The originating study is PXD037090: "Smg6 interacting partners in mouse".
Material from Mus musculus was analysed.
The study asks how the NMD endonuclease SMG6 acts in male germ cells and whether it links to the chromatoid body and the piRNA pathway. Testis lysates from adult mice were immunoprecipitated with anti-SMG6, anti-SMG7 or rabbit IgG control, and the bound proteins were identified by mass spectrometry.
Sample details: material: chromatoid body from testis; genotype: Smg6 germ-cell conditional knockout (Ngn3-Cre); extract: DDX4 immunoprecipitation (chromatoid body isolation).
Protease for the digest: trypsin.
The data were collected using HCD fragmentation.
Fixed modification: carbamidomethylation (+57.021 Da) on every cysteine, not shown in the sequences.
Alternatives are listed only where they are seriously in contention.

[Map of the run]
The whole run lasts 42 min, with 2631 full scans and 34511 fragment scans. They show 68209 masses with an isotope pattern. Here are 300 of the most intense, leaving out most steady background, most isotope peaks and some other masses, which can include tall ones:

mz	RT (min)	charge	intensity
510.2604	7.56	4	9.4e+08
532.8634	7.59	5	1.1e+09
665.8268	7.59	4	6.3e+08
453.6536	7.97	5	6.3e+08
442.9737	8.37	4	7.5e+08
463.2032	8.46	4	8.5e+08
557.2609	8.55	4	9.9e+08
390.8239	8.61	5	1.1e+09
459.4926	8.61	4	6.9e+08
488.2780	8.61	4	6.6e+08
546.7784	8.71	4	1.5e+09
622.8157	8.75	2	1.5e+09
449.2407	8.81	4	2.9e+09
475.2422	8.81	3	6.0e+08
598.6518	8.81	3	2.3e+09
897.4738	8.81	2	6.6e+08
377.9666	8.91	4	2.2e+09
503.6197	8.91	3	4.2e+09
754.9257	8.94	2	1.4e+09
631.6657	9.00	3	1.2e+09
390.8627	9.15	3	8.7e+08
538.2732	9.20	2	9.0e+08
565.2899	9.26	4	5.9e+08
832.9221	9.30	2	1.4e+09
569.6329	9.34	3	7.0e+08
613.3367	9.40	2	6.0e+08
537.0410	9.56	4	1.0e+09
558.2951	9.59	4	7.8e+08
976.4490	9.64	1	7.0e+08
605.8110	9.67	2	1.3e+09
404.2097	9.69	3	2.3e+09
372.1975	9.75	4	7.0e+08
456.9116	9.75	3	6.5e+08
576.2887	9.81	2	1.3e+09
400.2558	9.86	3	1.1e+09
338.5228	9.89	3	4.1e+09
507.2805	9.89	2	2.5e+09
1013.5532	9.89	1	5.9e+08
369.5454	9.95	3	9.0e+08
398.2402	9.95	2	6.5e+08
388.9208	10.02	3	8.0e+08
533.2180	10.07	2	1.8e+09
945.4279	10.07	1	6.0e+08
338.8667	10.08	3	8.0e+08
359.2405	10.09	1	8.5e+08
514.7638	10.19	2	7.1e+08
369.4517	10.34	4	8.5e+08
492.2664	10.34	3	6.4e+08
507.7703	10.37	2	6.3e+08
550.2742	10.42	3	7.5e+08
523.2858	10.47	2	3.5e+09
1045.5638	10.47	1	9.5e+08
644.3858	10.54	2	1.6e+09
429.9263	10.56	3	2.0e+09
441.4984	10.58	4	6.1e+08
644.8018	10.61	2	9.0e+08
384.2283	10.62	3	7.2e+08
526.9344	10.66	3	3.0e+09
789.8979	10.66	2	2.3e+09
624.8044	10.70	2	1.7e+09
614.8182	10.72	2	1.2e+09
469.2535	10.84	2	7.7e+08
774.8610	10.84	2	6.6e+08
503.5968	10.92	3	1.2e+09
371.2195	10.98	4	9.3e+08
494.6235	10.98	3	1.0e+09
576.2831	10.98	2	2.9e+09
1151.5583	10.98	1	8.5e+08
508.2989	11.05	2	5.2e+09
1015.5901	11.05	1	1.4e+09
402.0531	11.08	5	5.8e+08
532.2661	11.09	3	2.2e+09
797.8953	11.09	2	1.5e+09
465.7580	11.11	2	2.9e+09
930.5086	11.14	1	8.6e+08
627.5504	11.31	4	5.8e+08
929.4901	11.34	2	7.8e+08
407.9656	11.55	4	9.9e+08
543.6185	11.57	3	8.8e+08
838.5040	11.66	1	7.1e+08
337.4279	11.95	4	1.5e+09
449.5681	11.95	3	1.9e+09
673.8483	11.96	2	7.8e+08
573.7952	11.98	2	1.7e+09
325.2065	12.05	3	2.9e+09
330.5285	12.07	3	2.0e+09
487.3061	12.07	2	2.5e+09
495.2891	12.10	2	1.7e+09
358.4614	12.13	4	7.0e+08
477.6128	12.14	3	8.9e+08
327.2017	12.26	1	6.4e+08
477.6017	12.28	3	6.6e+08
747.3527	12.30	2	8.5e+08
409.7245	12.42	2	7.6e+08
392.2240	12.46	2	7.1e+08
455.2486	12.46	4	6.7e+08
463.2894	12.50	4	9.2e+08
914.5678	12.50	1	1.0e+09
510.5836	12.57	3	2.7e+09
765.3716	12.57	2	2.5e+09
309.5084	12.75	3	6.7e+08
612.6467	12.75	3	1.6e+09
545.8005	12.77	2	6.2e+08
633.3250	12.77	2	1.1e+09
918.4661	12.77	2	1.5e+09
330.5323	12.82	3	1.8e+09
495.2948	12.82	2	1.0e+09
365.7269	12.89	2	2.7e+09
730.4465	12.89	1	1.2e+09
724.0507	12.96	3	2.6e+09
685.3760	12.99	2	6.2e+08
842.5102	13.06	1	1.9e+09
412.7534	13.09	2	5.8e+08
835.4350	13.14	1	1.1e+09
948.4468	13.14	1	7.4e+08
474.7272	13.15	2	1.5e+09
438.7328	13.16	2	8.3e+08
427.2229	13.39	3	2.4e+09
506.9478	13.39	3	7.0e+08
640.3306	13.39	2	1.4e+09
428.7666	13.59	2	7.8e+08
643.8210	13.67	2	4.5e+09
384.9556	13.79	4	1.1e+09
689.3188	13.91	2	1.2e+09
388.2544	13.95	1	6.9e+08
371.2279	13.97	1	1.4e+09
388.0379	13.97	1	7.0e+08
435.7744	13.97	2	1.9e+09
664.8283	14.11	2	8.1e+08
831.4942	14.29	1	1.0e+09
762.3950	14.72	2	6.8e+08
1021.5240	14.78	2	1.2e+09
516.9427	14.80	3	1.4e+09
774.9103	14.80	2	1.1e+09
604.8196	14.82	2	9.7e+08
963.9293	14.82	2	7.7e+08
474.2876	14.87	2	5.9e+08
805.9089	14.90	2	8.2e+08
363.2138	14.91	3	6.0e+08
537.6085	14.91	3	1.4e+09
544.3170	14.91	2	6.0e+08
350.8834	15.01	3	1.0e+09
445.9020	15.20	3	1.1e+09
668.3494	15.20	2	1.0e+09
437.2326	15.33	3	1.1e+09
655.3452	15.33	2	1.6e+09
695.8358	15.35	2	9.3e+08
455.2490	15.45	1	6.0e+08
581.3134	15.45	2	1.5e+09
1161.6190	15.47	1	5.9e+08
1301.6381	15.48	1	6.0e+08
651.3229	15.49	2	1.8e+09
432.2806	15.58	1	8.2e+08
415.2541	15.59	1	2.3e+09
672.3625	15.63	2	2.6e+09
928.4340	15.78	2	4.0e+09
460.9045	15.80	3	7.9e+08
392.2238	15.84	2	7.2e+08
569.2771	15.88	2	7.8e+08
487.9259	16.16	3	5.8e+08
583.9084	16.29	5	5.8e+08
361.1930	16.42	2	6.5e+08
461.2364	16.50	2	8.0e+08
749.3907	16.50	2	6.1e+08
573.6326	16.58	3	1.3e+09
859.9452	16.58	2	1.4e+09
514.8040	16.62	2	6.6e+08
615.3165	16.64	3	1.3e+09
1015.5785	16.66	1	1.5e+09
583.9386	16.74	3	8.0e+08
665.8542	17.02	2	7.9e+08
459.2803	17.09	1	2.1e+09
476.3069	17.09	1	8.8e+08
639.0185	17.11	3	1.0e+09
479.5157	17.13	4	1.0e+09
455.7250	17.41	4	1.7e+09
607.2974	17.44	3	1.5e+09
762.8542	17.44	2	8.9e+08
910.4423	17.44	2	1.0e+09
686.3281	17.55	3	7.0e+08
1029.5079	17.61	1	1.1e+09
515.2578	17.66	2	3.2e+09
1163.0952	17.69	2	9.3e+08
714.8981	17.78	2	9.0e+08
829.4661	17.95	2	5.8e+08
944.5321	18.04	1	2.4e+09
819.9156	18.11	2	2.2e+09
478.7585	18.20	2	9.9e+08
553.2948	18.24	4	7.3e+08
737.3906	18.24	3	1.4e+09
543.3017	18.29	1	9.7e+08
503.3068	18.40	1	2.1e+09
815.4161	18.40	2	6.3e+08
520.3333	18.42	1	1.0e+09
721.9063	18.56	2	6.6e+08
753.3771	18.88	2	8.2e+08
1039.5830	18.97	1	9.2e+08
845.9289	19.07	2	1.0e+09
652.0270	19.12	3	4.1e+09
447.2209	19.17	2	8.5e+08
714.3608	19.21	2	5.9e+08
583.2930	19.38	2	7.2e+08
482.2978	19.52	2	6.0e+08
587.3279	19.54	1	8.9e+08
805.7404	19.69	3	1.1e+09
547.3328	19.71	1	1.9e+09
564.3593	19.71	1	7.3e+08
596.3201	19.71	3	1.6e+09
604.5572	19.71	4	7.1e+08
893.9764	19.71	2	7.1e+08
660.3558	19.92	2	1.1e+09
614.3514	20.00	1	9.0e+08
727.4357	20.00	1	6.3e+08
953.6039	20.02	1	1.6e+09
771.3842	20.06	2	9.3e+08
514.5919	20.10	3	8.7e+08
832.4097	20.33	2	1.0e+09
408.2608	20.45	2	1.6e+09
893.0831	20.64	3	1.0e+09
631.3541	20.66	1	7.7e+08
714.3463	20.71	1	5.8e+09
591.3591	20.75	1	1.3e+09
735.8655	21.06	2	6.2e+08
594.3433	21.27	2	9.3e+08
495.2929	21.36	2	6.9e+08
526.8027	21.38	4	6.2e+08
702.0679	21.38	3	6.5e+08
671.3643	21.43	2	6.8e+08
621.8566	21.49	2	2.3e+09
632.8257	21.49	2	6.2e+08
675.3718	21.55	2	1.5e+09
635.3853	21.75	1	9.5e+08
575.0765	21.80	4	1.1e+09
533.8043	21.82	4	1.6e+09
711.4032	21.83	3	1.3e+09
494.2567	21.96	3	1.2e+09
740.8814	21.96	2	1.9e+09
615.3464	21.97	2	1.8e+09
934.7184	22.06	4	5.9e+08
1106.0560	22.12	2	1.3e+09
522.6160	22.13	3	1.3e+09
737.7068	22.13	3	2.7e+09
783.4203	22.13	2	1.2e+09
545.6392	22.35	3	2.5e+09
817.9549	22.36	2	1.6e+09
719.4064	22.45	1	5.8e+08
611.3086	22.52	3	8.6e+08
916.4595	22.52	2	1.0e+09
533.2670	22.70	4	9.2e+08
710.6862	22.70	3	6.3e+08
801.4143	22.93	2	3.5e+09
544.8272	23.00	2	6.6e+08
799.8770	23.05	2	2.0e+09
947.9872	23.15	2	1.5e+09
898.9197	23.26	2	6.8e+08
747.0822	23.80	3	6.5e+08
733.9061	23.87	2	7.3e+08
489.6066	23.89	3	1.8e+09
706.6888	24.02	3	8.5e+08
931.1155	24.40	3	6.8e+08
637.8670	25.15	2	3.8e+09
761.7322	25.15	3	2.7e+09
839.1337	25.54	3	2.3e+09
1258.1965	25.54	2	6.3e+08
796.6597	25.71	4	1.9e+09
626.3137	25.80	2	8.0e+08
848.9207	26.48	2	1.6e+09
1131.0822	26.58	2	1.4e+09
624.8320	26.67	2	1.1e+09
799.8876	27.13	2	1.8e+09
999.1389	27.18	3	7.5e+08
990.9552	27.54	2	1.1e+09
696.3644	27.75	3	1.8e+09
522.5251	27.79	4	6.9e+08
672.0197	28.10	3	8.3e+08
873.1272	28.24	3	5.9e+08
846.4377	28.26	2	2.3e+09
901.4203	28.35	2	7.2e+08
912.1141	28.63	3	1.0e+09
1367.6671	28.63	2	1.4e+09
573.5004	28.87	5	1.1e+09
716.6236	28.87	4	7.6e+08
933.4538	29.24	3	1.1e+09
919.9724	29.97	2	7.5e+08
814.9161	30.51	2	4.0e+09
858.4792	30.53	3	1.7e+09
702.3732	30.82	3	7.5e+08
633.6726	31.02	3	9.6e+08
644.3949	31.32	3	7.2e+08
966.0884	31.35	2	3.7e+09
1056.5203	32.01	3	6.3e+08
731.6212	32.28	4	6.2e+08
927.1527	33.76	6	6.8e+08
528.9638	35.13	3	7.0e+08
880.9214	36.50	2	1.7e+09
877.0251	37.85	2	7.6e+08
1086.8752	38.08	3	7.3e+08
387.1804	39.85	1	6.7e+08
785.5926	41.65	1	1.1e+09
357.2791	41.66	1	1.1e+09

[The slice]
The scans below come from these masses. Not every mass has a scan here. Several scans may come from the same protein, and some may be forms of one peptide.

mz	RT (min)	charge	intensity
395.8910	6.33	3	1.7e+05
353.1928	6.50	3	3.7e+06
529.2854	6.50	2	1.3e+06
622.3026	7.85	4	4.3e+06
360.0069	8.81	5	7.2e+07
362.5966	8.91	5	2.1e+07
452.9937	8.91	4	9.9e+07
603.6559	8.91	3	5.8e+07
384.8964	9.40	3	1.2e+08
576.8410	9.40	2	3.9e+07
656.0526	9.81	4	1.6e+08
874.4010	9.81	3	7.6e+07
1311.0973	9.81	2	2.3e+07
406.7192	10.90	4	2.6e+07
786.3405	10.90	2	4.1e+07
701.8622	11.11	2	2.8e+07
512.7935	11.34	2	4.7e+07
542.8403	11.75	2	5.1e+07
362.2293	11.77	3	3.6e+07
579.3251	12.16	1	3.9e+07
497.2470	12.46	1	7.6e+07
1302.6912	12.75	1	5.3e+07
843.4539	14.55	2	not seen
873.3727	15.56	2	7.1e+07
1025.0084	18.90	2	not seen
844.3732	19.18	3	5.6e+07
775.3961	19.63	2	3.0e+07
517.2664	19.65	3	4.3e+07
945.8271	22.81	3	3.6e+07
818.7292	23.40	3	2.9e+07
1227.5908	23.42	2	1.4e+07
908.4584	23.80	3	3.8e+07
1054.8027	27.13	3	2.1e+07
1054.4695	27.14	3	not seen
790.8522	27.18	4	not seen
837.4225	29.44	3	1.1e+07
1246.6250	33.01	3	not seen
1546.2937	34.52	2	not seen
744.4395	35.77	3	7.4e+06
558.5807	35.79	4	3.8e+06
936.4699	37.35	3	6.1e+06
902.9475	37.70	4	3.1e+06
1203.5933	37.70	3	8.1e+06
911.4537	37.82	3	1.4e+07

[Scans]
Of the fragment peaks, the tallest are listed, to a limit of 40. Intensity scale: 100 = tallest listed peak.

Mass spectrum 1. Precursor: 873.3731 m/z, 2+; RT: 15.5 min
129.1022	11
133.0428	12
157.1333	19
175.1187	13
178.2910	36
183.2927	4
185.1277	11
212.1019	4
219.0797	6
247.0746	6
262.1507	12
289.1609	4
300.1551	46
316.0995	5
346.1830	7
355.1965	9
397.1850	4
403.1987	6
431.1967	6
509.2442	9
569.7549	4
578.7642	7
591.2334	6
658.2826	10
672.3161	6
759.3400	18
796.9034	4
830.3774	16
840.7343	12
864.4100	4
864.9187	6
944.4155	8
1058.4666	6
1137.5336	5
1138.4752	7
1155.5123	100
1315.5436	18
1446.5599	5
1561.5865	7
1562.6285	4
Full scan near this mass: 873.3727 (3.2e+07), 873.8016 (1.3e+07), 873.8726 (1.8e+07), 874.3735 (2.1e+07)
Fragment matches:
1155.51: y10
300.16: b3
157.13: a2
759.34: y6
1315.54: y11
830.38: y7
175.12: y1
133.04: imm(C(cam))
185.13: b2
658.28: y11^2+
509.24: y4
944.42: y8
346.18: y3
1138.48: y10-17
1561.59: y13
672.32: y5
1058.47: y9
431.20: b4
247.07: DM internal
219.08: DM-28 internal
403.20: a4
591.23: b5
212.10: PN internal
397.19: PNNA internal
569.75: y10-17^2+
289.16: y2
Peptide candidates:
  AIDMCPNNASYYGNR, 99%
From: DnaJ homolog subfamily C member 7 (Dnajc7, Q9QYI3)

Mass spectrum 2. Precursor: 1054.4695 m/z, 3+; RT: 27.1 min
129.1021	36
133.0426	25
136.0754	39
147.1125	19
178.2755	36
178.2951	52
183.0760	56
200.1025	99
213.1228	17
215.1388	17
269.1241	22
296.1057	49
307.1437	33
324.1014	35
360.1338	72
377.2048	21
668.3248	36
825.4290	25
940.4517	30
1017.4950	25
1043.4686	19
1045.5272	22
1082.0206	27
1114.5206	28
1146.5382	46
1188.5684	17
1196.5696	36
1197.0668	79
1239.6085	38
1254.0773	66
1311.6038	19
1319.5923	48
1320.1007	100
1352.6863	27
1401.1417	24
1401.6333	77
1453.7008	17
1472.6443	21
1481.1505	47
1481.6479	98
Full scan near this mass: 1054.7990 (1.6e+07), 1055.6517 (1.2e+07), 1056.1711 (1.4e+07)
Fragment matches:
1320.10: y21^2+ isotope
200.10: b2
1481.65: y23^2+ isotope
1197.07: y19^2+ isotope
1401.63: y22^2+ isotope
360.13: b3
1254.08: y20^2+
183.08: b2-17
1319.59: y21^2+
1481.15: y23^2+
136.08: imm(Y)
668.32: y5
129.10: y1-18
1196.57: y19^2+
133.04: imm(C(cam))
1017.50: y16^2+
1401.14: y22^2+
377.20: y3
1472.64: y23-17^2+
147.11: y1
Peptide candidates:
  AQCYMDTEQFEEAVRDYEKVYQTEK via the M+1 peak, 90%
From: DnaJ homolog subfamily C member 7 (Dnajc7, Q9QYI3)

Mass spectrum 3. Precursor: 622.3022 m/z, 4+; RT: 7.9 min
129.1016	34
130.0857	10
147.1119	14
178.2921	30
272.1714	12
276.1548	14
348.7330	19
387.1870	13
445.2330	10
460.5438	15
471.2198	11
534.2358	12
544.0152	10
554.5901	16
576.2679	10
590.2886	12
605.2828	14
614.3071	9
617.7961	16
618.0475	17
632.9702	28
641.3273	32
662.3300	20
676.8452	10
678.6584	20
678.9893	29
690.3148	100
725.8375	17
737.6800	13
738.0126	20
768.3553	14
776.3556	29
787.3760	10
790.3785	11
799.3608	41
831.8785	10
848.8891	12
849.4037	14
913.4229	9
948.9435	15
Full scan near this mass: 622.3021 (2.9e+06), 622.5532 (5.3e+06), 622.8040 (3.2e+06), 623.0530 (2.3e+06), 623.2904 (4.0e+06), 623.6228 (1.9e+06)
Fragment matches:
690.31: b13-18^2+
799.36: b15^2+
129.10: y1-18
678.99: y18^3+ isotope
632.97: y17^3+
678.66: y18^3+
738.01: b20^3+ isotope
662.33: y5
725.84: b14-18^2+
618.05: parent-17^4+
617.80: parent-18^4+
948.94: y17^2+
276.15: y2
147.11: y1
737.68: b20^3+
387.19: y3-18
848.89: b16^2+
590.29: b5
534.24: y4
471.22: b8-17^2+
790.38: y6
130.09: y1-17
445.23: y7^2+
576.27: y20^4+
Peptide candidates:
  ALMHHPDRHSGASAEVQKEEEK, 90%
From: DnaJ homolog subfamily C member 7 (Dnajc7, Q9QYI3)

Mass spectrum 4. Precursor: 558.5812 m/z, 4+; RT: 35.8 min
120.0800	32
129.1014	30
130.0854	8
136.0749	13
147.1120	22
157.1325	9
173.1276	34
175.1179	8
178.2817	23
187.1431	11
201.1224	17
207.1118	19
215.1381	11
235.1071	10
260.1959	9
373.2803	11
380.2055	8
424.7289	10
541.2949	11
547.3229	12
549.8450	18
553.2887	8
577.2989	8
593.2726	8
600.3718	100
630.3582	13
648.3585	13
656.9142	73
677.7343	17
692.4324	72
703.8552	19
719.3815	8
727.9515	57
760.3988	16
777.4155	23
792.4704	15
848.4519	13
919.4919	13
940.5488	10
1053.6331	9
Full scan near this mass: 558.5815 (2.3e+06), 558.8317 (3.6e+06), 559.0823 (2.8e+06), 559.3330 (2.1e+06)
Fragment matches:
600.37: y10^2+
656.91: y11^2+
692.43: y12^2+
727.95: y13^2+
173.13: a2
120.08: imm(F)
129.10: y1-18
777.42: b7
147.11: y1
549.85: y9^2+
201.12: b2
677.73: y18^3+
792.47: y14^2+
848.45: b8
630.36: b6-18
919.49: b9
547.32: b5
215.14: IT internal
373.28: y3
187.14: y3^2+
424.73: b8^2+
260.20: y2
380.21: b7-18^2+
130.09: y1-17
Peptide candidates:
  SLKFATEAAITILRIDDLIK, 99%
From: T-complex protein 1 subunit alpha (Tcp1, P11983)

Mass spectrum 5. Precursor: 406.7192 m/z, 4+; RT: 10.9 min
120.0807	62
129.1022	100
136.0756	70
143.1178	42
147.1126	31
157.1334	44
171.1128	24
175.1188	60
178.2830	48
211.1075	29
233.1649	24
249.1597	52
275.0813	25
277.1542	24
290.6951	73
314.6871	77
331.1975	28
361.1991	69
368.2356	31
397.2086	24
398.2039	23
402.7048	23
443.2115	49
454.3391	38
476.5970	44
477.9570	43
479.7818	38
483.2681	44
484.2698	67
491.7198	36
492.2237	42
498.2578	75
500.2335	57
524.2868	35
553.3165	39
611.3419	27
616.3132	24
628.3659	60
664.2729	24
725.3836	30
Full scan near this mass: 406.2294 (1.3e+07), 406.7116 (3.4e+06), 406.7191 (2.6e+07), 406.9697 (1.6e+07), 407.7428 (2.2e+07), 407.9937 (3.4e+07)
Fragment matches:
129.10: b2^2+
498.26: y3
361.20: y2
175.12: y1
500.23: y7^2+
443.21: y6^2+
492.22: y7-17^2+ isotope
491.72: y7-17^2+
725.38: y5
611.34: y4
Peptide candidates:
  KKPTGLNCNLHWR, 99%
From: Histone PARylation factor 1 (Hpf1, Q8CFE2)

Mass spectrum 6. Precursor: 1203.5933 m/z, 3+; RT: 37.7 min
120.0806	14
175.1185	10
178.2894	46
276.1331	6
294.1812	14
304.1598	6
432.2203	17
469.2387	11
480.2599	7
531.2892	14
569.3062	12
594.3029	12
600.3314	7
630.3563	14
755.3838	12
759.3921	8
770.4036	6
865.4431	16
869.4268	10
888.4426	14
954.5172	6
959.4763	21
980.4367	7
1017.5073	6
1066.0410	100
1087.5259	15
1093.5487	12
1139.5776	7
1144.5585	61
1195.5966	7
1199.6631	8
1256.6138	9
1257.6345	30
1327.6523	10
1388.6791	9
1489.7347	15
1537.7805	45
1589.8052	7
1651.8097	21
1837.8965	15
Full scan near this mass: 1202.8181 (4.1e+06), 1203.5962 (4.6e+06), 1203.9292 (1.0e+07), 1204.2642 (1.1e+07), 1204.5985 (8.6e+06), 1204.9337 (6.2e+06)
Fragment matches:
1144.56: y10
1257.63: y11
959.48: y8
432.22: y3
1087.53: y9
1489.73: y13
888.44: y7
630.36: y5
531.29: y4
120.08: imm(F)
469.24: b6-18
175.12: y1
1388.68: y12
1199.66: b13
759.39: y6
600.33: b7
770.40: b9-18
304.16: y2
954.52: b11-18
Peptide candidates:
  ASGASILSTLANLEGEETFEVTMLGQAEEVVQER, 90%
From: T-complex protein 1 subunit alpha (Tcp1, P11983)

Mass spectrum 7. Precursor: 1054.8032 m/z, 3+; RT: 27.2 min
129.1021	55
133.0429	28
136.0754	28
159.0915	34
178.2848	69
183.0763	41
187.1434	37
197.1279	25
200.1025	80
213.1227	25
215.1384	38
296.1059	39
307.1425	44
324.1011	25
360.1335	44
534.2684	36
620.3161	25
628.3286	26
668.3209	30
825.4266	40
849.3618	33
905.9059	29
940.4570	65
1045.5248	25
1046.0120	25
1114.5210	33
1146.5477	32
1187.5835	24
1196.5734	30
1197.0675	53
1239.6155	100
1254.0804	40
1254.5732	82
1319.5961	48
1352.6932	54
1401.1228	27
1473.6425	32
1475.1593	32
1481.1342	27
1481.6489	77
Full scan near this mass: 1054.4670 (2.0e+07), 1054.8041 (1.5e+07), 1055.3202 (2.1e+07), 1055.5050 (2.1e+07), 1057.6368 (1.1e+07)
Fragment matches:
1254.57: y20^2+ isotope
200.10: b2
129.10: y1-18
1197.07: y19^2+ isotope
1319.60: y21^2+
360.13: b3
183.08: b2-17
1254.08: y20^2+
534.27: VRDY internal
1196.57: y19^2+
668.32: y5
133.04: imm(C(cam))
136.08: imm(Y)
1481.13: y23^2+
1401.12: y22^2+
1187.58: y9
Peptide candidates:
  AQCYMDTEQFEEAVRDYEKVYQTEK via the M+2 peak, 90%
From: DnaJ homolog subfamily C member 7 (Dnajc7, Q9QYI3)

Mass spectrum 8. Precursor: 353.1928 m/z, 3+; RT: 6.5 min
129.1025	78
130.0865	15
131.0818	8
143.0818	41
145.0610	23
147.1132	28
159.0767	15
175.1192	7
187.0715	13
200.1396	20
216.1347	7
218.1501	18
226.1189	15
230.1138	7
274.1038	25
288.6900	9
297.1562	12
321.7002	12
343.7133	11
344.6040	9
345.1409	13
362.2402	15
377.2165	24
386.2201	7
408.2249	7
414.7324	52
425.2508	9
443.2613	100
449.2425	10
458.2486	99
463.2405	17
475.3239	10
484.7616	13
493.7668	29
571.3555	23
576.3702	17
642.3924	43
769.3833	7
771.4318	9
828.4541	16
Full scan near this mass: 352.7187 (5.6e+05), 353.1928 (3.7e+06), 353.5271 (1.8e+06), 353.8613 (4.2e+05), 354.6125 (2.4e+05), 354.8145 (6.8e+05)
Fragment matches:
443.26: y4
458.25: y9^2+
129.10: y1-18
414.73: y8^2+
642.39: y6
143.08: b2
493.77: y10^2+
147.11: y1
274.10: SGE internal
377.22: y7-18^2+
145.06: SG internal
571.36: y5
200.14: y2-18
218.15: y2
828.45: y8
130.09: y1-17
226.12: PQ internal
159.08: AS internal
187.07: GE internal
345.14: ASGE internal
484.76: y10-18^2+
297.16: PQA internal
321.70: y6^2+
449.24: y9-18^2+
425.25: y4-18
771.43: y7
131.08: AS-28 internal
230.11: b3
386.22: y7^2+
Peptide candidates:
  AASGEAKPQAK, 99%
From: Histone H1.2 (H1-2, P15864)

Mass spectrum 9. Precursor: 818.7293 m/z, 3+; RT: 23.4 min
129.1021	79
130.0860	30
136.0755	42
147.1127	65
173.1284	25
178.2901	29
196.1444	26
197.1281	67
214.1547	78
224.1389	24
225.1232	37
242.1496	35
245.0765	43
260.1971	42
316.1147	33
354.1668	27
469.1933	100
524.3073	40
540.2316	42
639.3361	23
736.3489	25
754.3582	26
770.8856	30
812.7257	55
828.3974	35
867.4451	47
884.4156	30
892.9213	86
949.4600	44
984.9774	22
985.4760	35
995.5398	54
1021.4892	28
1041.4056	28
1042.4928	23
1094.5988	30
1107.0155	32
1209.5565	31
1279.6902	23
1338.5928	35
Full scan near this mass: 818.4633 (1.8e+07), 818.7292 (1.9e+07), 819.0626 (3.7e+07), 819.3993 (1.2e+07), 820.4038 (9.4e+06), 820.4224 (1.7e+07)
Fragment matches:
469.19: b4-17
892.92: y15^2+
129.10: y1-18
214.15: a2
147.11: y1
812.73: parent-18^3+
995.54: y8
867.45: y7
949.46: y16^2+
245.08: ED internal
260.20: y2
540.23: b5-17
136.08: imm(Y)
524.31: y4
225.12: b2-17
828.40: y14^2+
242.15: b2
985.48: y17^2+ isotope
316.11: EDA internal
1107.02: y19^2+
884.42: y15-17^2+
130.09: y1-17
770.89: y13^2+
1094.60: y9
354.17: b3-17
754.36: y6
736.35: y6-18
224.14: b2-18
1042.49: y18^2+
639.34: y5
1279.69: y11
984.98: y17^2+
Peptide candidates:
  QLEDAIEDCTNAVKLDDTYIK, 99%
From: DnaJ homolog subfamily C member 7 (Dnajc7, Q9QYI3)

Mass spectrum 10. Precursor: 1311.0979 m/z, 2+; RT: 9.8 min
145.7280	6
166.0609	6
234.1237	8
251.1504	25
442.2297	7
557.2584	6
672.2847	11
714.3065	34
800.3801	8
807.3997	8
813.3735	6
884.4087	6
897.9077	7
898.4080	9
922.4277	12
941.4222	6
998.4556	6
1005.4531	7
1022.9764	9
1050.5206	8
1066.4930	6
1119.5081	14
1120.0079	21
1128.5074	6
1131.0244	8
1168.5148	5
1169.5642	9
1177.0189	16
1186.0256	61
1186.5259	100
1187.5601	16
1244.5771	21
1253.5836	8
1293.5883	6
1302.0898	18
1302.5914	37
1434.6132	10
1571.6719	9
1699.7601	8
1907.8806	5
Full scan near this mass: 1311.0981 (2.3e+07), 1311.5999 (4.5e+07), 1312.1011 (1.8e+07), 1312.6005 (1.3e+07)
Fragment matches:
1186.53: y22^2+ isotope
1186.03: y22^2+
1302.59: parent-17^2+
714.31: y7
251.15: b2
1302.09: parent-18^2+
1177.02: y22-18^2+
922.43: b8
672.28: PESKDD internal
1434.61: y14
1022.98: b18^2+
1169.56: b10-18
1571.67: y15
1050.52: b9
1699.76: y16
807.40: b7
442.23: PESK internal
813.37: y8
998.46: y10
1066.49: b19^2+
557.26: PESKD internal
884.41: y9
1907.88: b17
Peptide candidates:
  LHPESKDDKHGSYENAVHSGALDD, 99%
From: T-complex protein 1 subunit alpha (Tcp1, P11983)

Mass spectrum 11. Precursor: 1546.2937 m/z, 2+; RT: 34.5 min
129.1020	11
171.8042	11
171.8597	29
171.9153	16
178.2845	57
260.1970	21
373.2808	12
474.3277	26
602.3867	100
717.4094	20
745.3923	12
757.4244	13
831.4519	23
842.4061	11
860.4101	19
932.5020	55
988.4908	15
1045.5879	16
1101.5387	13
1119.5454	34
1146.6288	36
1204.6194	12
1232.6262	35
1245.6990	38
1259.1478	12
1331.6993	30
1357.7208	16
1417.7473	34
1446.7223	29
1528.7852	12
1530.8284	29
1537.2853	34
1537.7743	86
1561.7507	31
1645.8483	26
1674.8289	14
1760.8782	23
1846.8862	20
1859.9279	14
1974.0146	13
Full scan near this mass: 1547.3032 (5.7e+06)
Fragment matches:
602.39: y6
1537.77: parent-17^2+
932.50: y9
1245.70: y12
1146.63: y11
1232.63: b12
1417.75: y14
1537.29: parent-18^2+
1119.55: b11
1561.75: b15
1331.70: b13
1446.72: b14
1530.83: y15
474.33: y4
1645.85: y16
1760.88: y17
831.45: y8
260.20: y2
717.41: y7
1846.89: b18
860.41: b9
1045.59: y10
988.49: b10
1859.93: y18
1674.83: b16
1101.54: b11-18
373.28: y3
745.39: b8
1259.15: y24^2+
129.10: y1-18
842.41: b9-18
Peptide candidates:
  SSFGPVGLDKMLVDDIGDVTITNDGATILK, 99%
From: T-complex protein 1 subunit alpha (Tcp1, P11983)

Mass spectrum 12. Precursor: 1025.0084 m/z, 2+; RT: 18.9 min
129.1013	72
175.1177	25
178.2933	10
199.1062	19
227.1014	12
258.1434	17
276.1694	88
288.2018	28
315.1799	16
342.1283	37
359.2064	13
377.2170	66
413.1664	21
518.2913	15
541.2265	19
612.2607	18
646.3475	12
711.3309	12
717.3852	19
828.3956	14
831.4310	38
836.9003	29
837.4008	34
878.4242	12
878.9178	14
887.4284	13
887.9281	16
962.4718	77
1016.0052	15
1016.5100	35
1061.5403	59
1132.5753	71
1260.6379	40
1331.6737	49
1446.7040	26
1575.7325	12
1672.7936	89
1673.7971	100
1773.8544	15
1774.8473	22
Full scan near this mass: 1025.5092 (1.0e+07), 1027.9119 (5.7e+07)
Fragment matches:
1673.80: y15 isotope
1672.79: y15
276.17: b2
962.47: y8
1132.58: y10
377.22: b3
1061.54: y9
1331.67: y12
1260.64: y11
831.43: y7
342.13: PED internal
1016.51: parent-18^2+ isotope
837.40: y15^2+ isotope
836.90: y15^2+
288.20: y2
1446.70: y13
175.12: y1
1774.85: y16 isotope
413.17: PEDA internal
541.23: PEDAQ internal
199.11: TP internal
717.39: y6
612.26: PEDAQA internal
887.93: y16^2+ isotope
1016.01: parent-18^2+
1773.85: y16
518.29: y4
878.92: y16-17^2+
828.40: y15-17^2+
359.21: b3-18
887.43: y16^2+
227.10: PE internal
1575.73: y14
646.35: y5
878.42: y16-18^2+
Peptide candidates:
  FKTPEDAQAVMNAQTEIR, 99%
From: La-related protein 7 (Larp7, Q05CL8)

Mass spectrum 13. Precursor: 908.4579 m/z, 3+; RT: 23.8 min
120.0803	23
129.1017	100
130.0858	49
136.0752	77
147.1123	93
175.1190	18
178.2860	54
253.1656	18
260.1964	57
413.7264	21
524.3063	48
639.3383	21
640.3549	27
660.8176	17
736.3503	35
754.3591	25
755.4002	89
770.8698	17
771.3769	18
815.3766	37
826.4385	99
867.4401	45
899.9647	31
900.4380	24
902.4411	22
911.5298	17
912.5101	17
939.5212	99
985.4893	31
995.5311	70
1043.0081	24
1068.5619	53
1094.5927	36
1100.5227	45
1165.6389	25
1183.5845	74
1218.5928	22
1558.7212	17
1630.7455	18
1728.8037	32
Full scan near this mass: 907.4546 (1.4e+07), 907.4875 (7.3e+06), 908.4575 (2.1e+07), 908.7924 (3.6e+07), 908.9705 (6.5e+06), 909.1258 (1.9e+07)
Against scan 9, this peptide measures about 269.19 Da heavier. Shared peaks include scan 9's y2, y4, y5, y6, y7, y8, y9 and y13^2+.
Fragment matches:
129.10: y1-18
826.44: b7
939.52: b8
147.11: y1
755.40: b6
136.08: imm(Y)
1183.58: b10
995.53: y8
260.20: y2
1068.56: b9
130.09: y1-17
524.31: y4
867.44: y7
1100.52: b19^2+
815.38: b14^2+
1094.59: y9
736.35: y6-18
1728.80: b15
985.49: b17^2+
640.35: y11^2+
1165.64: y10
754.36: y6
1043.01: b18^2+
902.44: parent-18^3+
1218.59: y21-18^2+
413.73: b7^2+
639.34: y5
771.38: y13^2+ isotope
253.17: b2-17
1558.72: b13
911.53: a8
770.87: y13^2+
Peptide candidates:
  LRQLEDAIEDCTNAVKLDDTYIK, 99%
From: DnaJ homolog subfamily C member 7 (Dnajc7, Q9QYI3)

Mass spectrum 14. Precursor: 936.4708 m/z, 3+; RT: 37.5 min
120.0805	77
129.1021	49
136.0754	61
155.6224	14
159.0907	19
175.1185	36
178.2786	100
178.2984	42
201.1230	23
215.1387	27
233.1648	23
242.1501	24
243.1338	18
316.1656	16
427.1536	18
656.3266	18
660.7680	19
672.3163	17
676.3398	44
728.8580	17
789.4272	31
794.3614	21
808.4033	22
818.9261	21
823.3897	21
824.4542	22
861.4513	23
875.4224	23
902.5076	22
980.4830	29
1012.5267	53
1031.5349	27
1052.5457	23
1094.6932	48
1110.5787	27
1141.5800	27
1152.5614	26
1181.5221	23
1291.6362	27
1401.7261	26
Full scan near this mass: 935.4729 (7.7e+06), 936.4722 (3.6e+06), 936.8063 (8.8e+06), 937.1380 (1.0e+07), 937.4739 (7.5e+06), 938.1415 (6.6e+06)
Fragment matches:
120.08: imm(F)
1012.53: b9
676.34: y5
175.12: y1
789.43: y6
1141.58: b10
1291.64: y10
1031.53: y8
1401.73: b12
902.51: y7
823.39: b14^2+
Peptide candidates:
  AEVNRIESLEFLDEMELLEQLMR, 90%
From: Leucine carboxyl methyltransferase 1 (Lcmt1, A2RTH5)

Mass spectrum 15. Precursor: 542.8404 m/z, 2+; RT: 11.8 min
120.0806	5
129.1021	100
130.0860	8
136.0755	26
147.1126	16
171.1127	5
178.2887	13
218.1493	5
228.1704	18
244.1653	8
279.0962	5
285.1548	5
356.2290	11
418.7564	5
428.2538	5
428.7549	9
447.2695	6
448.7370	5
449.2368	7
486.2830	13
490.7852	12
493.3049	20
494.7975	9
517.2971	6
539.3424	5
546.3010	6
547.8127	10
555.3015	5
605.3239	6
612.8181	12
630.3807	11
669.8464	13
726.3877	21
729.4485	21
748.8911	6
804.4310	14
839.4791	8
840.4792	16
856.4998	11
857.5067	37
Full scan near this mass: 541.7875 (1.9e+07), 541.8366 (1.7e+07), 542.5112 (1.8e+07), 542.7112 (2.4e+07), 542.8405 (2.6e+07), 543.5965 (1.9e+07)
Fragment matches:
129.10: y1-18
857.51: y8
729.45: y7
493.30: y9^2+
228.17: b2
147.11: y1
840.48: y8-17
356.23: b3
630.38: y6
130.09: y1-17
517.30: y5
218.15: y2
428.25: y4-18
Peptide candidates:
  VKQVLADIAK, 99%
From: La-related protein 7 (Larp7, Q05CL8)

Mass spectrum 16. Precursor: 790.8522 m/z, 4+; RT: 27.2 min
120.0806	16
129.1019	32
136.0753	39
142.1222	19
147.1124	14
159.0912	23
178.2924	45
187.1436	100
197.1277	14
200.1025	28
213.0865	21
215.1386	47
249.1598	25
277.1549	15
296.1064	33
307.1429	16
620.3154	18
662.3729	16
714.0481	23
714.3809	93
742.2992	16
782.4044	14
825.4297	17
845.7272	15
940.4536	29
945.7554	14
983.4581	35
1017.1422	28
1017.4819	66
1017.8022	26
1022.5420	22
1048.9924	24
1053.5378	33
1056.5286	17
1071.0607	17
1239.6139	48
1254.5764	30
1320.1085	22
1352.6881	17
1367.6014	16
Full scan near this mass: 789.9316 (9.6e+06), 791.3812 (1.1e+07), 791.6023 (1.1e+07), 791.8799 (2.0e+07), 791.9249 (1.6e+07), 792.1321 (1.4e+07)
Fragment matches:
1017.48: y16^2+
136.08: imm(Y)
129.10: y1-18
200.10: b2
120.08: imm(F)
147.11: y1
Peptide candidates:
  AQCYMDTEQFEEAVRDYEKVYQTEK, 60%
From: DnaJ homolog subfamily C member 7 (Dnajc7, Q9QYI3), if the peptide is right

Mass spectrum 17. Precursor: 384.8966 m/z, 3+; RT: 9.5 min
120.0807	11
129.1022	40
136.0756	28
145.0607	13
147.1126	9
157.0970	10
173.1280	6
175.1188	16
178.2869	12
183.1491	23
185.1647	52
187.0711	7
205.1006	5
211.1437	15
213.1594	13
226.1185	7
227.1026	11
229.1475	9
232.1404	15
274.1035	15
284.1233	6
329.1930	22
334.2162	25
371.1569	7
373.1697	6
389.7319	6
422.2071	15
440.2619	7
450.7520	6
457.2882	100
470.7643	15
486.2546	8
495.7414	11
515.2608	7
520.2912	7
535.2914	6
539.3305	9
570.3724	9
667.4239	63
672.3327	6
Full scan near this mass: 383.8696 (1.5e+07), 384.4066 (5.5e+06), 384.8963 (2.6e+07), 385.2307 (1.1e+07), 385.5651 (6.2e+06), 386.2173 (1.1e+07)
Fragment matches:
457.29: y4
667.42: y6
185.16: a2
129.10: y1-18
334.22: y6^2+
183.15: PL-28 internal
470.76: y9^2+
211.14: PL internal
274.10: SGE internal
145.06: SG internal
213.16: b2
227.10: EP internal
147.11: y1
229.15: y4^2+
570.37: y5
486.25: b5
371.16: SGEP internal
440.26: y4-17
187.07: GE internal
389.73: y7-18^2+
284.12: GEP internal
373.17: VSGE internal
Peptide candidates:
  IVSGEPLPGRK, 99%
From: La-related protein 7 (Larp7, Q05CL8)

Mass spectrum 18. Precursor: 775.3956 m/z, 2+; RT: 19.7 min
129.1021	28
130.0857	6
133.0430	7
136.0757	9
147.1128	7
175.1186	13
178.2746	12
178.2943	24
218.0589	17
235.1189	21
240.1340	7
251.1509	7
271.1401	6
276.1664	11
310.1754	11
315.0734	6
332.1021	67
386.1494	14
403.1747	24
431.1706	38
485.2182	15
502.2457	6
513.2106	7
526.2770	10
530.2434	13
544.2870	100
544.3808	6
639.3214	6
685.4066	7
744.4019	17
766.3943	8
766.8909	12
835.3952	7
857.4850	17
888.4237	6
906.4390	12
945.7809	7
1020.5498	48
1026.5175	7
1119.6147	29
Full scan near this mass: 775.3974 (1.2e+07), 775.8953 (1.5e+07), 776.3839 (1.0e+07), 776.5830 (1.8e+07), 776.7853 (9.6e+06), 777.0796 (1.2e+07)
Fragment matches:
544.29: y4
332.10: b3
1020.55: y8
431.17: b4
1119.61: y9
129.10: y1-18
403.17: a4
235.12: PH internal
744.40: y6
857.49: y7
218.06: b2
530.24: b5
766.89: parent-18^2+ isotope
310.18: y2
526.28: y4-18
136.08: imm(Y)
766.39: parent-18^2+
147.11: y1
513.21: b5-17
133.04: a1
502.25: a5
271.14: GNV internal
130.09: y1-17
315.07: b3-17
Peptide candidates:
  CGNVVYISIPHYK, 99%
From: La-related protein 7 (Larp7, Q05CL8)

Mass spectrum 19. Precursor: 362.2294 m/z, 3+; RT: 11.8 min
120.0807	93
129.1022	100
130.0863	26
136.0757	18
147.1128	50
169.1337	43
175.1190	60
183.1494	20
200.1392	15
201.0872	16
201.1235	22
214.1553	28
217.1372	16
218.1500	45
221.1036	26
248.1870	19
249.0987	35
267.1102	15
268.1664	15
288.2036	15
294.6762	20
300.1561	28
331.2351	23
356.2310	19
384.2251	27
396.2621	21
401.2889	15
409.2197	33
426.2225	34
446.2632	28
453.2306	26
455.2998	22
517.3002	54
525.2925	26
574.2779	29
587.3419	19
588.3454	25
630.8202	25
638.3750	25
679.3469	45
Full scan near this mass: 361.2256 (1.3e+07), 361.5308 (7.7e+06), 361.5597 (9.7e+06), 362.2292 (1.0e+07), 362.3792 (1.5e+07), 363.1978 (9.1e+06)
Same neutral mass as scan 15, at another charge and at about the same time. The peaks in common include that scan's b3, y1, y2 and y5.
Fragment matches:
129.10: y1-18
517.30: y5
147.11: y1
218.15: y2
300.16: LAD internal
446.26: y4
130.09: y1-17
331.24: y3
455.30: b4
201.12: y2-17
356.23: b3
200.14: y2-18
Peptide candidates:
  VKQVLADIAK, 99%
From: La-related protein 7 (Larp7, Q05CL8)

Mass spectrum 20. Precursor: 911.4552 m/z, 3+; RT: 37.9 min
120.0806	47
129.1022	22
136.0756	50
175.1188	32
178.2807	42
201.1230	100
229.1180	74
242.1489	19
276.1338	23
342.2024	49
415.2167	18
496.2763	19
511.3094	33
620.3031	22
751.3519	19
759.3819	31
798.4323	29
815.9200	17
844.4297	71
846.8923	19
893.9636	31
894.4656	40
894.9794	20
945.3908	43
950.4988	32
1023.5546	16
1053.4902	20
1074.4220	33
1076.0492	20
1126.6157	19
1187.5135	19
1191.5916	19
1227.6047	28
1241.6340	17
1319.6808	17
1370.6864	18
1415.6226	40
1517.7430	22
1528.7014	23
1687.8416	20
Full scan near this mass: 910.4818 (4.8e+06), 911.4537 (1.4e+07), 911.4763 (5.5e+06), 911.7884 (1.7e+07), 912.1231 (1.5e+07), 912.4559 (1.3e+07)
Fragment matches:
201.12: a2
229.12: b2
136.08: imm(Y)
342.20: b3
945.39: y8
1415.62: y12
1074.42: y9
175.12: y1
1528.70: y13
1053.49: y18^2+
1187.51: y10
496.28: b5-18
415.22: SEVV internal
Peptide candidates:
  DILATISEVVYIDLLEGDTECHAR, 90%
From: La-related protein 7 (Larp7, Q05CL8)

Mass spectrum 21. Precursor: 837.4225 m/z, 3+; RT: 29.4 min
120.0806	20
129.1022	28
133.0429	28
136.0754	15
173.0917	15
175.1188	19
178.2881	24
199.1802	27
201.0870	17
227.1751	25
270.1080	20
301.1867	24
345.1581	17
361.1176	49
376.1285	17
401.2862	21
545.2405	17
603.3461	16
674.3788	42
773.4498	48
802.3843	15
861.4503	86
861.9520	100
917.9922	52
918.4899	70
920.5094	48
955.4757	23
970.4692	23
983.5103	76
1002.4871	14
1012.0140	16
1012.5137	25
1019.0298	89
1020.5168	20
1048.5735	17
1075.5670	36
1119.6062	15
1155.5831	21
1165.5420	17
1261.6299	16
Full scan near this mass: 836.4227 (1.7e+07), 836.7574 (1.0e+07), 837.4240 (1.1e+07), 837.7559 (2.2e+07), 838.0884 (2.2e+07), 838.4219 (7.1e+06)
Fragment matches:
861.95: y15^2+ isotope
1019.03: y18^2+
861.45: y15^2+
983.51: y17^2+
918.49: y16^2+ isotope
917.99: y16^2+
361.12: b3
773.45: y7
920.51: y8
674.38: y6
1075.57: y19^2+
133.04: imm(C(cam))
199.18: IL-28 internal
227.18: IL internal
401.29: y3
1155.58: y20^2+
120.08: imm(F)
175.12: y1
545.24: b5
1048.57: y9
345.16: CLA internal
201.09: b2
1165.54: b10
603.35: y5
1119.61: y10
136.08: imm(Y)
173.09: a2
1002.49: b9
Peptide candidates:
  AECLAMLGRYPEAQFVASDILR, 99%
From: DnaJ homolog subfamily C member 7 (Dnajc7, Q9QYI3)

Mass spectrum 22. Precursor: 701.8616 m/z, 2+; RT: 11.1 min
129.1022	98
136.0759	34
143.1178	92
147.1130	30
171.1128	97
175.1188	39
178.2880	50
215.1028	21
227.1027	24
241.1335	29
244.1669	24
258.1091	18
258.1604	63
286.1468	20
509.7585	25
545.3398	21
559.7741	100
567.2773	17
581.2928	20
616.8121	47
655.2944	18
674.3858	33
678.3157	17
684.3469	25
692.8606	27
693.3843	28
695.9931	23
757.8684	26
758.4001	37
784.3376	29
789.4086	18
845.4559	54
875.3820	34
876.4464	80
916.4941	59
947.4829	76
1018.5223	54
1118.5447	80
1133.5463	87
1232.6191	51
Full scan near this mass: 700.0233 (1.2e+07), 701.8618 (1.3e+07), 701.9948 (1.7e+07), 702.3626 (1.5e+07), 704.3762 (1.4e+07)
Fragment matches:
129.10: y1-18
171.11: b2
143.12: a2
1133.55: y10
876.45: y7
947.48: y8
1018.52: y9
1232.62: y11
616.81: y11^2+
674.39: y5
147.11: y1
692.86: parent-18^2+
509.76: y9^2+
215.10: VD internal
545.34: y4
789.41: y6
258.11: DAA internal
567.28: y10^2+
Peptide candidates:
  AVVDAASDEERLK, 99%
From: Histone PARylation factor 1 (Hpf1, Q8CFE2)

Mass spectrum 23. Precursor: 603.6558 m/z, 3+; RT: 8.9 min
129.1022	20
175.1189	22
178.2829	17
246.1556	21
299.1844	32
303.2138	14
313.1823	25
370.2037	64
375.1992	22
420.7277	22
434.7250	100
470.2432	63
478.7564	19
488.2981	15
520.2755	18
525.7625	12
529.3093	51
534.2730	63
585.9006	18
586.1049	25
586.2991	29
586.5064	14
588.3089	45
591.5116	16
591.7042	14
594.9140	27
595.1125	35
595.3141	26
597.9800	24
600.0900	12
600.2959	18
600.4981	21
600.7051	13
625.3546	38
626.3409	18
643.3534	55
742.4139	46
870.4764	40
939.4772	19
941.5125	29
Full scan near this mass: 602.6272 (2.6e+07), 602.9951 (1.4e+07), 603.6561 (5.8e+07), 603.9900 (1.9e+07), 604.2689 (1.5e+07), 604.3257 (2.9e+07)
Fragment matches:
434.73: b7^2+
370.20: b6^2+
534.27: b9^2+
470.24: b8^2+
643.35: y5
529.31: y4
742.41: y6
870.48: y7
625.35: b5
941.51: y8
313.18: b5^2+
597.98: parent-17^3+
129.10: y1-18
939.48: b8
488.30: b4
303.21: y2
525.76: b9-17^2+
Peptide candidates:
  LRAFHNEAQVNPERK, 99%
From: T-complex protein 1 subunit alpha (Tcp1, P11983)

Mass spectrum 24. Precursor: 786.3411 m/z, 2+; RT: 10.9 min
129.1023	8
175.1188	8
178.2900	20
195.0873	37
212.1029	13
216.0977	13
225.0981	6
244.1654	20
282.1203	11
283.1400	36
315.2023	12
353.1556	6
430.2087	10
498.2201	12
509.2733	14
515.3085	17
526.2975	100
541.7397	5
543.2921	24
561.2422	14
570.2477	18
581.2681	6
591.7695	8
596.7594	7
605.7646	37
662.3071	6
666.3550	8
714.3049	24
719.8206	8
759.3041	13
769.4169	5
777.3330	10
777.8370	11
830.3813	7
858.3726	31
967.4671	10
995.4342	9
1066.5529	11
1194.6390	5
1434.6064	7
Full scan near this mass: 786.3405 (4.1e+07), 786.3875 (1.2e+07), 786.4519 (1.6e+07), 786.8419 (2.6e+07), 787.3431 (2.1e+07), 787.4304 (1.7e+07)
Compared with scan 10, the neutral mass is about 1049.51 Da lighter. Recurring here: that scan's y7 and y14. Moved by the same mass, divided by the ion's charge: that scan's b17 to 858.37 (b8 here), b18^2+ to 498.22 (b9^2+ here), b19^2+ to 541.74 (b10^2+ here).
Fragment matches:
605.76: b12^2+
195.09: b2
858.37: b8
714.30: y7
570.25: b11^2+
561.24: b11-18^2+
216.10: SGA internal
759.30: b7
498.22: b9^2+
282.12: b3
777.84: parent-18^2+ isotope
777.33: parent-18^2+
995.43: b9
719.82: b14^2+
1434.61: y14
830.38: a8
596.76: b12-18^2+
353.16: HSGA internal
225.10: HS internal
662.31: b13^2+
541.74: b10^2+
Peptide candidates:
  HGSYENAVHSGALDD, 99%
From: T-complex protein 1 subunit alpha (Tcp1, P11983)

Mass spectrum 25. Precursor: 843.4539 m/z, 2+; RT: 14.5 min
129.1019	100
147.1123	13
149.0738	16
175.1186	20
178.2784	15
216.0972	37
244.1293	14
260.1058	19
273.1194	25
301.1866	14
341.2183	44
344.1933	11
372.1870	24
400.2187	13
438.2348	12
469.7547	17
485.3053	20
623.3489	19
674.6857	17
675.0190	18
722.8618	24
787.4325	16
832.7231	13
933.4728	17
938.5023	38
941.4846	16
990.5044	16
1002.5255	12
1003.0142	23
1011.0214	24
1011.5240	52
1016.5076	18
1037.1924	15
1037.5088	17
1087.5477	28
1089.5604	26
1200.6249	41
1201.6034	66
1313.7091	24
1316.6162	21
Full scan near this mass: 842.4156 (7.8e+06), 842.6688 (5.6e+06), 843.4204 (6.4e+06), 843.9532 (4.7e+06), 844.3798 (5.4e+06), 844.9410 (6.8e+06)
Fragment matches:
129.10: y1-18
1201.60: y11
722.86: y13^2+
1316.62: y12
485.31: b4
941.48: y9
147.11: y1
438.23: y4
Peptide candidates:
  IKKDPYTATMVGFSK, 90%
From: TBC1 domain family member 15 (Tbc1d15, Q9CXF4)

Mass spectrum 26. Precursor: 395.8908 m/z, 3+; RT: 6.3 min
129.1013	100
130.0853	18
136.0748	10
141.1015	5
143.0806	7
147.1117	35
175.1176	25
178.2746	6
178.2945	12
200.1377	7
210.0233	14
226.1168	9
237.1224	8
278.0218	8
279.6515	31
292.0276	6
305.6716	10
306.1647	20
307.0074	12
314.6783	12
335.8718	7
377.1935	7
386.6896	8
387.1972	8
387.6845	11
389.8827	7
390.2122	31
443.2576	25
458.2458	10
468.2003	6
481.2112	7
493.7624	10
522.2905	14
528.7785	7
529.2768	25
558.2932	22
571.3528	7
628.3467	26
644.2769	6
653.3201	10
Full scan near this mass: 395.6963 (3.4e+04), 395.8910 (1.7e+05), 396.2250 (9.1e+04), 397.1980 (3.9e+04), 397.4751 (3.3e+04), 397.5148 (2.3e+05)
Against scan 8, the neutral mass is about 128.09 Da heavier. Shared peaks include that scan's y1, y4, y5, y9^2+ and y10^2+.
Fragment matches:
129.10: y1-18
147.11: y1
390.21: parent-17^3+
443.26: y4
529.28: y11^2+
130.09: y1-17
493.76: y10^2+
458.25: y9^2+
389.88: parent-18^3+
200.14: b2
571.35: y5
Peptide candidates:
  KAASGEAKPQAK, 99%
From: Histone H1.2 (H1-2, P15864)

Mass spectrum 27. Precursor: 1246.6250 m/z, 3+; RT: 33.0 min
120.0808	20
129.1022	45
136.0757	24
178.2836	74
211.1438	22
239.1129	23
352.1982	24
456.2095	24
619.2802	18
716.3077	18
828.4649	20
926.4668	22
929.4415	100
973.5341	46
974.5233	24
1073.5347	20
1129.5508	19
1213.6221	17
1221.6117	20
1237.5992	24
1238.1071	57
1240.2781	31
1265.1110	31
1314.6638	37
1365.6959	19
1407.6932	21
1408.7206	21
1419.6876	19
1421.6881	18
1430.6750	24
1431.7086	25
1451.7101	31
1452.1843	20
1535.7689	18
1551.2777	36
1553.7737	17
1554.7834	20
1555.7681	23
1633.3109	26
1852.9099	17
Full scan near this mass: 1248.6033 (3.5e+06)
Fragment matches: nothing assigned
Peptide candidates: unknown

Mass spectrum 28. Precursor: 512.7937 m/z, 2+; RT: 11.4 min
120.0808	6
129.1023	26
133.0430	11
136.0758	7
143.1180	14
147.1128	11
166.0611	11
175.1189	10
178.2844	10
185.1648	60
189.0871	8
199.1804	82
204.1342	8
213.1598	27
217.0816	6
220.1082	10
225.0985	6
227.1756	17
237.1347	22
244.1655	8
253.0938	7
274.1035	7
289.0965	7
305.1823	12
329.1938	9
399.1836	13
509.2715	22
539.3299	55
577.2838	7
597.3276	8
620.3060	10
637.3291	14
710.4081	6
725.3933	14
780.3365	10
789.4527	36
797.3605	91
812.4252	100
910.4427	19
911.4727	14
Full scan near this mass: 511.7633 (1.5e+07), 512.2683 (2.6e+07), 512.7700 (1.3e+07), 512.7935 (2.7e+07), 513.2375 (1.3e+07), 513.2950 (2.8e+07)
Relative to scan 17, this peptide measures about 128.10 Da lighter. Shared peaks include scan 17's b2. Moved by the same mass: scan 17's y4 to 329.19 (y3 here), y6 to 539.33 (y5 here).
Fragment matches:
812.43: y8
185.16: a2
539.33: y5
213.16: b2
725.39: y7
175.12: y1
329.19: y3
274.10: SGE internal
Peptide candidates:
  IVSGEPLPGR, 99%
From: La-related protein 7 (Larp7, Q05CL8)
Probably mixed in: IICQGFTGK, 2+, precursor 512.27. Ions: y1 147.11, y2 204.13, b2 227.18, y3 305.18, y5 509.27, y6 637.33, y7 797.36, y8 910.44

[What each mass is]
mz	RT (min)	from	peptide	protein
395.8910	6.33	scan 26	KAASGEAKPQAK	H1-2
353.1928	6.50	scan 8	AASGEAKPQAK	H1-2
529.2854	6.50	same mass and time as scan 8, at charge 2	AASGEAKPQAK	H1-2
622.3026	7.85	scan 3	ALMHHPDRHSGASAEVQKEEEK	Dnajc7
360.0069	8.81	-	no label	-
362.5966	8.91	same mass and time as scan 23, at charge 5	LRAFHNEAQVNPERK	Tcp1
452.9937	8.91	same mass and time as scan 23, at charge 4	LRAFHNEAQVNPERK	Tcp1
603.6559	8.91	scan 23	LRAFHNEAQVNPERK	Tcp1
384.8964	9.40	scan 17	IVSGEPLPGRK	Larp7
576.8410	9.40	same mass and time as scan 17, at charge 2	IVSGEPLPGRK	Larp7
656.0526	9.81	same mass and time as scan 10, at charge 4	LHPESKDDKHGSYENAVHSGALDD	Tcp1
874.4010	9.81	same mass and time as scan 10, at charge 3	LHPESKDDKHGSYENAVHSGALDD	Tcp1
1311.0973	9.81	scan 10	LHPESKDDKHGSYENAVHSGALDD	Tcp1
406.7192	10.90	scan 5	KKPTGLNCNLHWR	Hpf1
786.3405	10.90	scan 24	HGSYENAVHSGALDD	Tcp1
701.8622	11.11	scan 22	AVVDAASDEERLK	Hpf1
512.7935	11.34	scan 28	IVSGEPLPGR	Larp7
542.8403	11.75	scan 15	VKQVLADIAK	Larp7
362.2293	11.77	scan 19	VKQVLADIAK	Larp7
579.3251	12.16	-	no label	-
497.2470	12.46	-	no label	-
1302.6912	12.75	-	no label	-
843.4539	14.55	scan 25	IKKDPYTATMVGFSK	Tbc1d15
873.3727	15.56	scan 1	AIDMCPNNASYYGNR	Dnajc7
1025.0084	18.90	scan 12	FKTPEDAQAVMNAQTEIR	Larp7
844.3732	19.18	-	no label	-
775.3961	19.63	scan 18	CGNVVYISIPHYK	Larp7
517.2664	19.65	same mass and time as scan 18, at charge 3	CGNVVYISIPHYK	Larp7
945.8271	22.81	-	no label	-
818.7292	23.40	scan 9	QLEDAIEDCTNAVKLDDTYIK	Dnajc7
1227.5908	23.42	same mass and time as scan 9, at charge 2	QLEDAIEDCTNAVKLDDTYIK	Dnajc7
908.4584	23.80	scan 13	LRQLEDAIEDCTNAVKLDDTYIK	Dnajc7
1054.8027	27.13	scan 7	AQCYMDTEQFEEAVRDYEKVYQTEK via the M+2 peak	Dnajc7
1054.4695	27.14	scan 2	AQCYMDTEQFEEAVRDYEKVYQTEK via the M+1 peak	Dnajc7
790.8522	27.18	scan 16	AQCYMDTEQFEEAVRDYEKVYQTEK (uncertain)	Dnajc7, if the peptide is right
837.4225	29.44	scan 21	AECLAMLGRYPEAQFVASDILR	Dnajc7
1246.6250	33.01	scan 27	no label	-
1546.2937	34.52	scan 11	SSFGPVGLDKMLVDDIGDVTITNDGATILK	Tcp1
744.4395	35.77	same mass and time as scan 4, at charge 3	SLKFATEAAITILRIDDLIK	Tcp1
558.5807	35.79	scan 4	SLKFATEAAITILRIDDLIK	Tcp1
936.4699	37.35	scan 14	AEVNRIESLEFLDEMELLEQLMR	Lcmt1
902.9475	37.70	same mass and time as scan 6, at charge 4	ASGASILSTLANLEGEETFEVTMLGQAEEVVQER	Tcp1
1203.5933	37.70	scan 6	ASGASILSTLANLEGEETFEVTMLGQAEEVVQER	Tcp1
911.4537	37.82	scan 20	DILATISEVVYIDLLEGDTECHAR	Larp7

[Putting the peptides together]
- Scans 1, 2, 3, 7, 9, 13 and 21: 6 peptides of DnaJ homolog subfamily C member 7 (Dnajc7, Q9QYI3). These scans cover residues 54-68, 183-204, 307-329, 335-359 and 405-426 of its 494 residues. Scan 16 may belong here too.
- Scans 4, 6, 10, 11, 23 and 24: 6 peptides of T-complex protein 1 subunit alpha (Tcp1, P11983). These scans cover residues 34-63, 322-355, 467-481 and 513-556 of its 556 residues.
- Scans 5 and 22: 2 peptides of Histone PARylation factor 1 (Hpf1, Q8CFE2). These scans cover residues 95-107 and 254-266 of its 346 residues.
- Scans 8 and 26: 2 peptides of Histone H1.2 (H1-2, P15864). These scans cover residues 110-121 of its 212 residues.
- Scans 12, 15, 17, 18, 19, 20 and 28: 6 peptides of La-related protein 7 (Larp7, Q05CL8). These scans cover residues 25-34, 142-154, 447-457 and 461-502 of its 570 residues.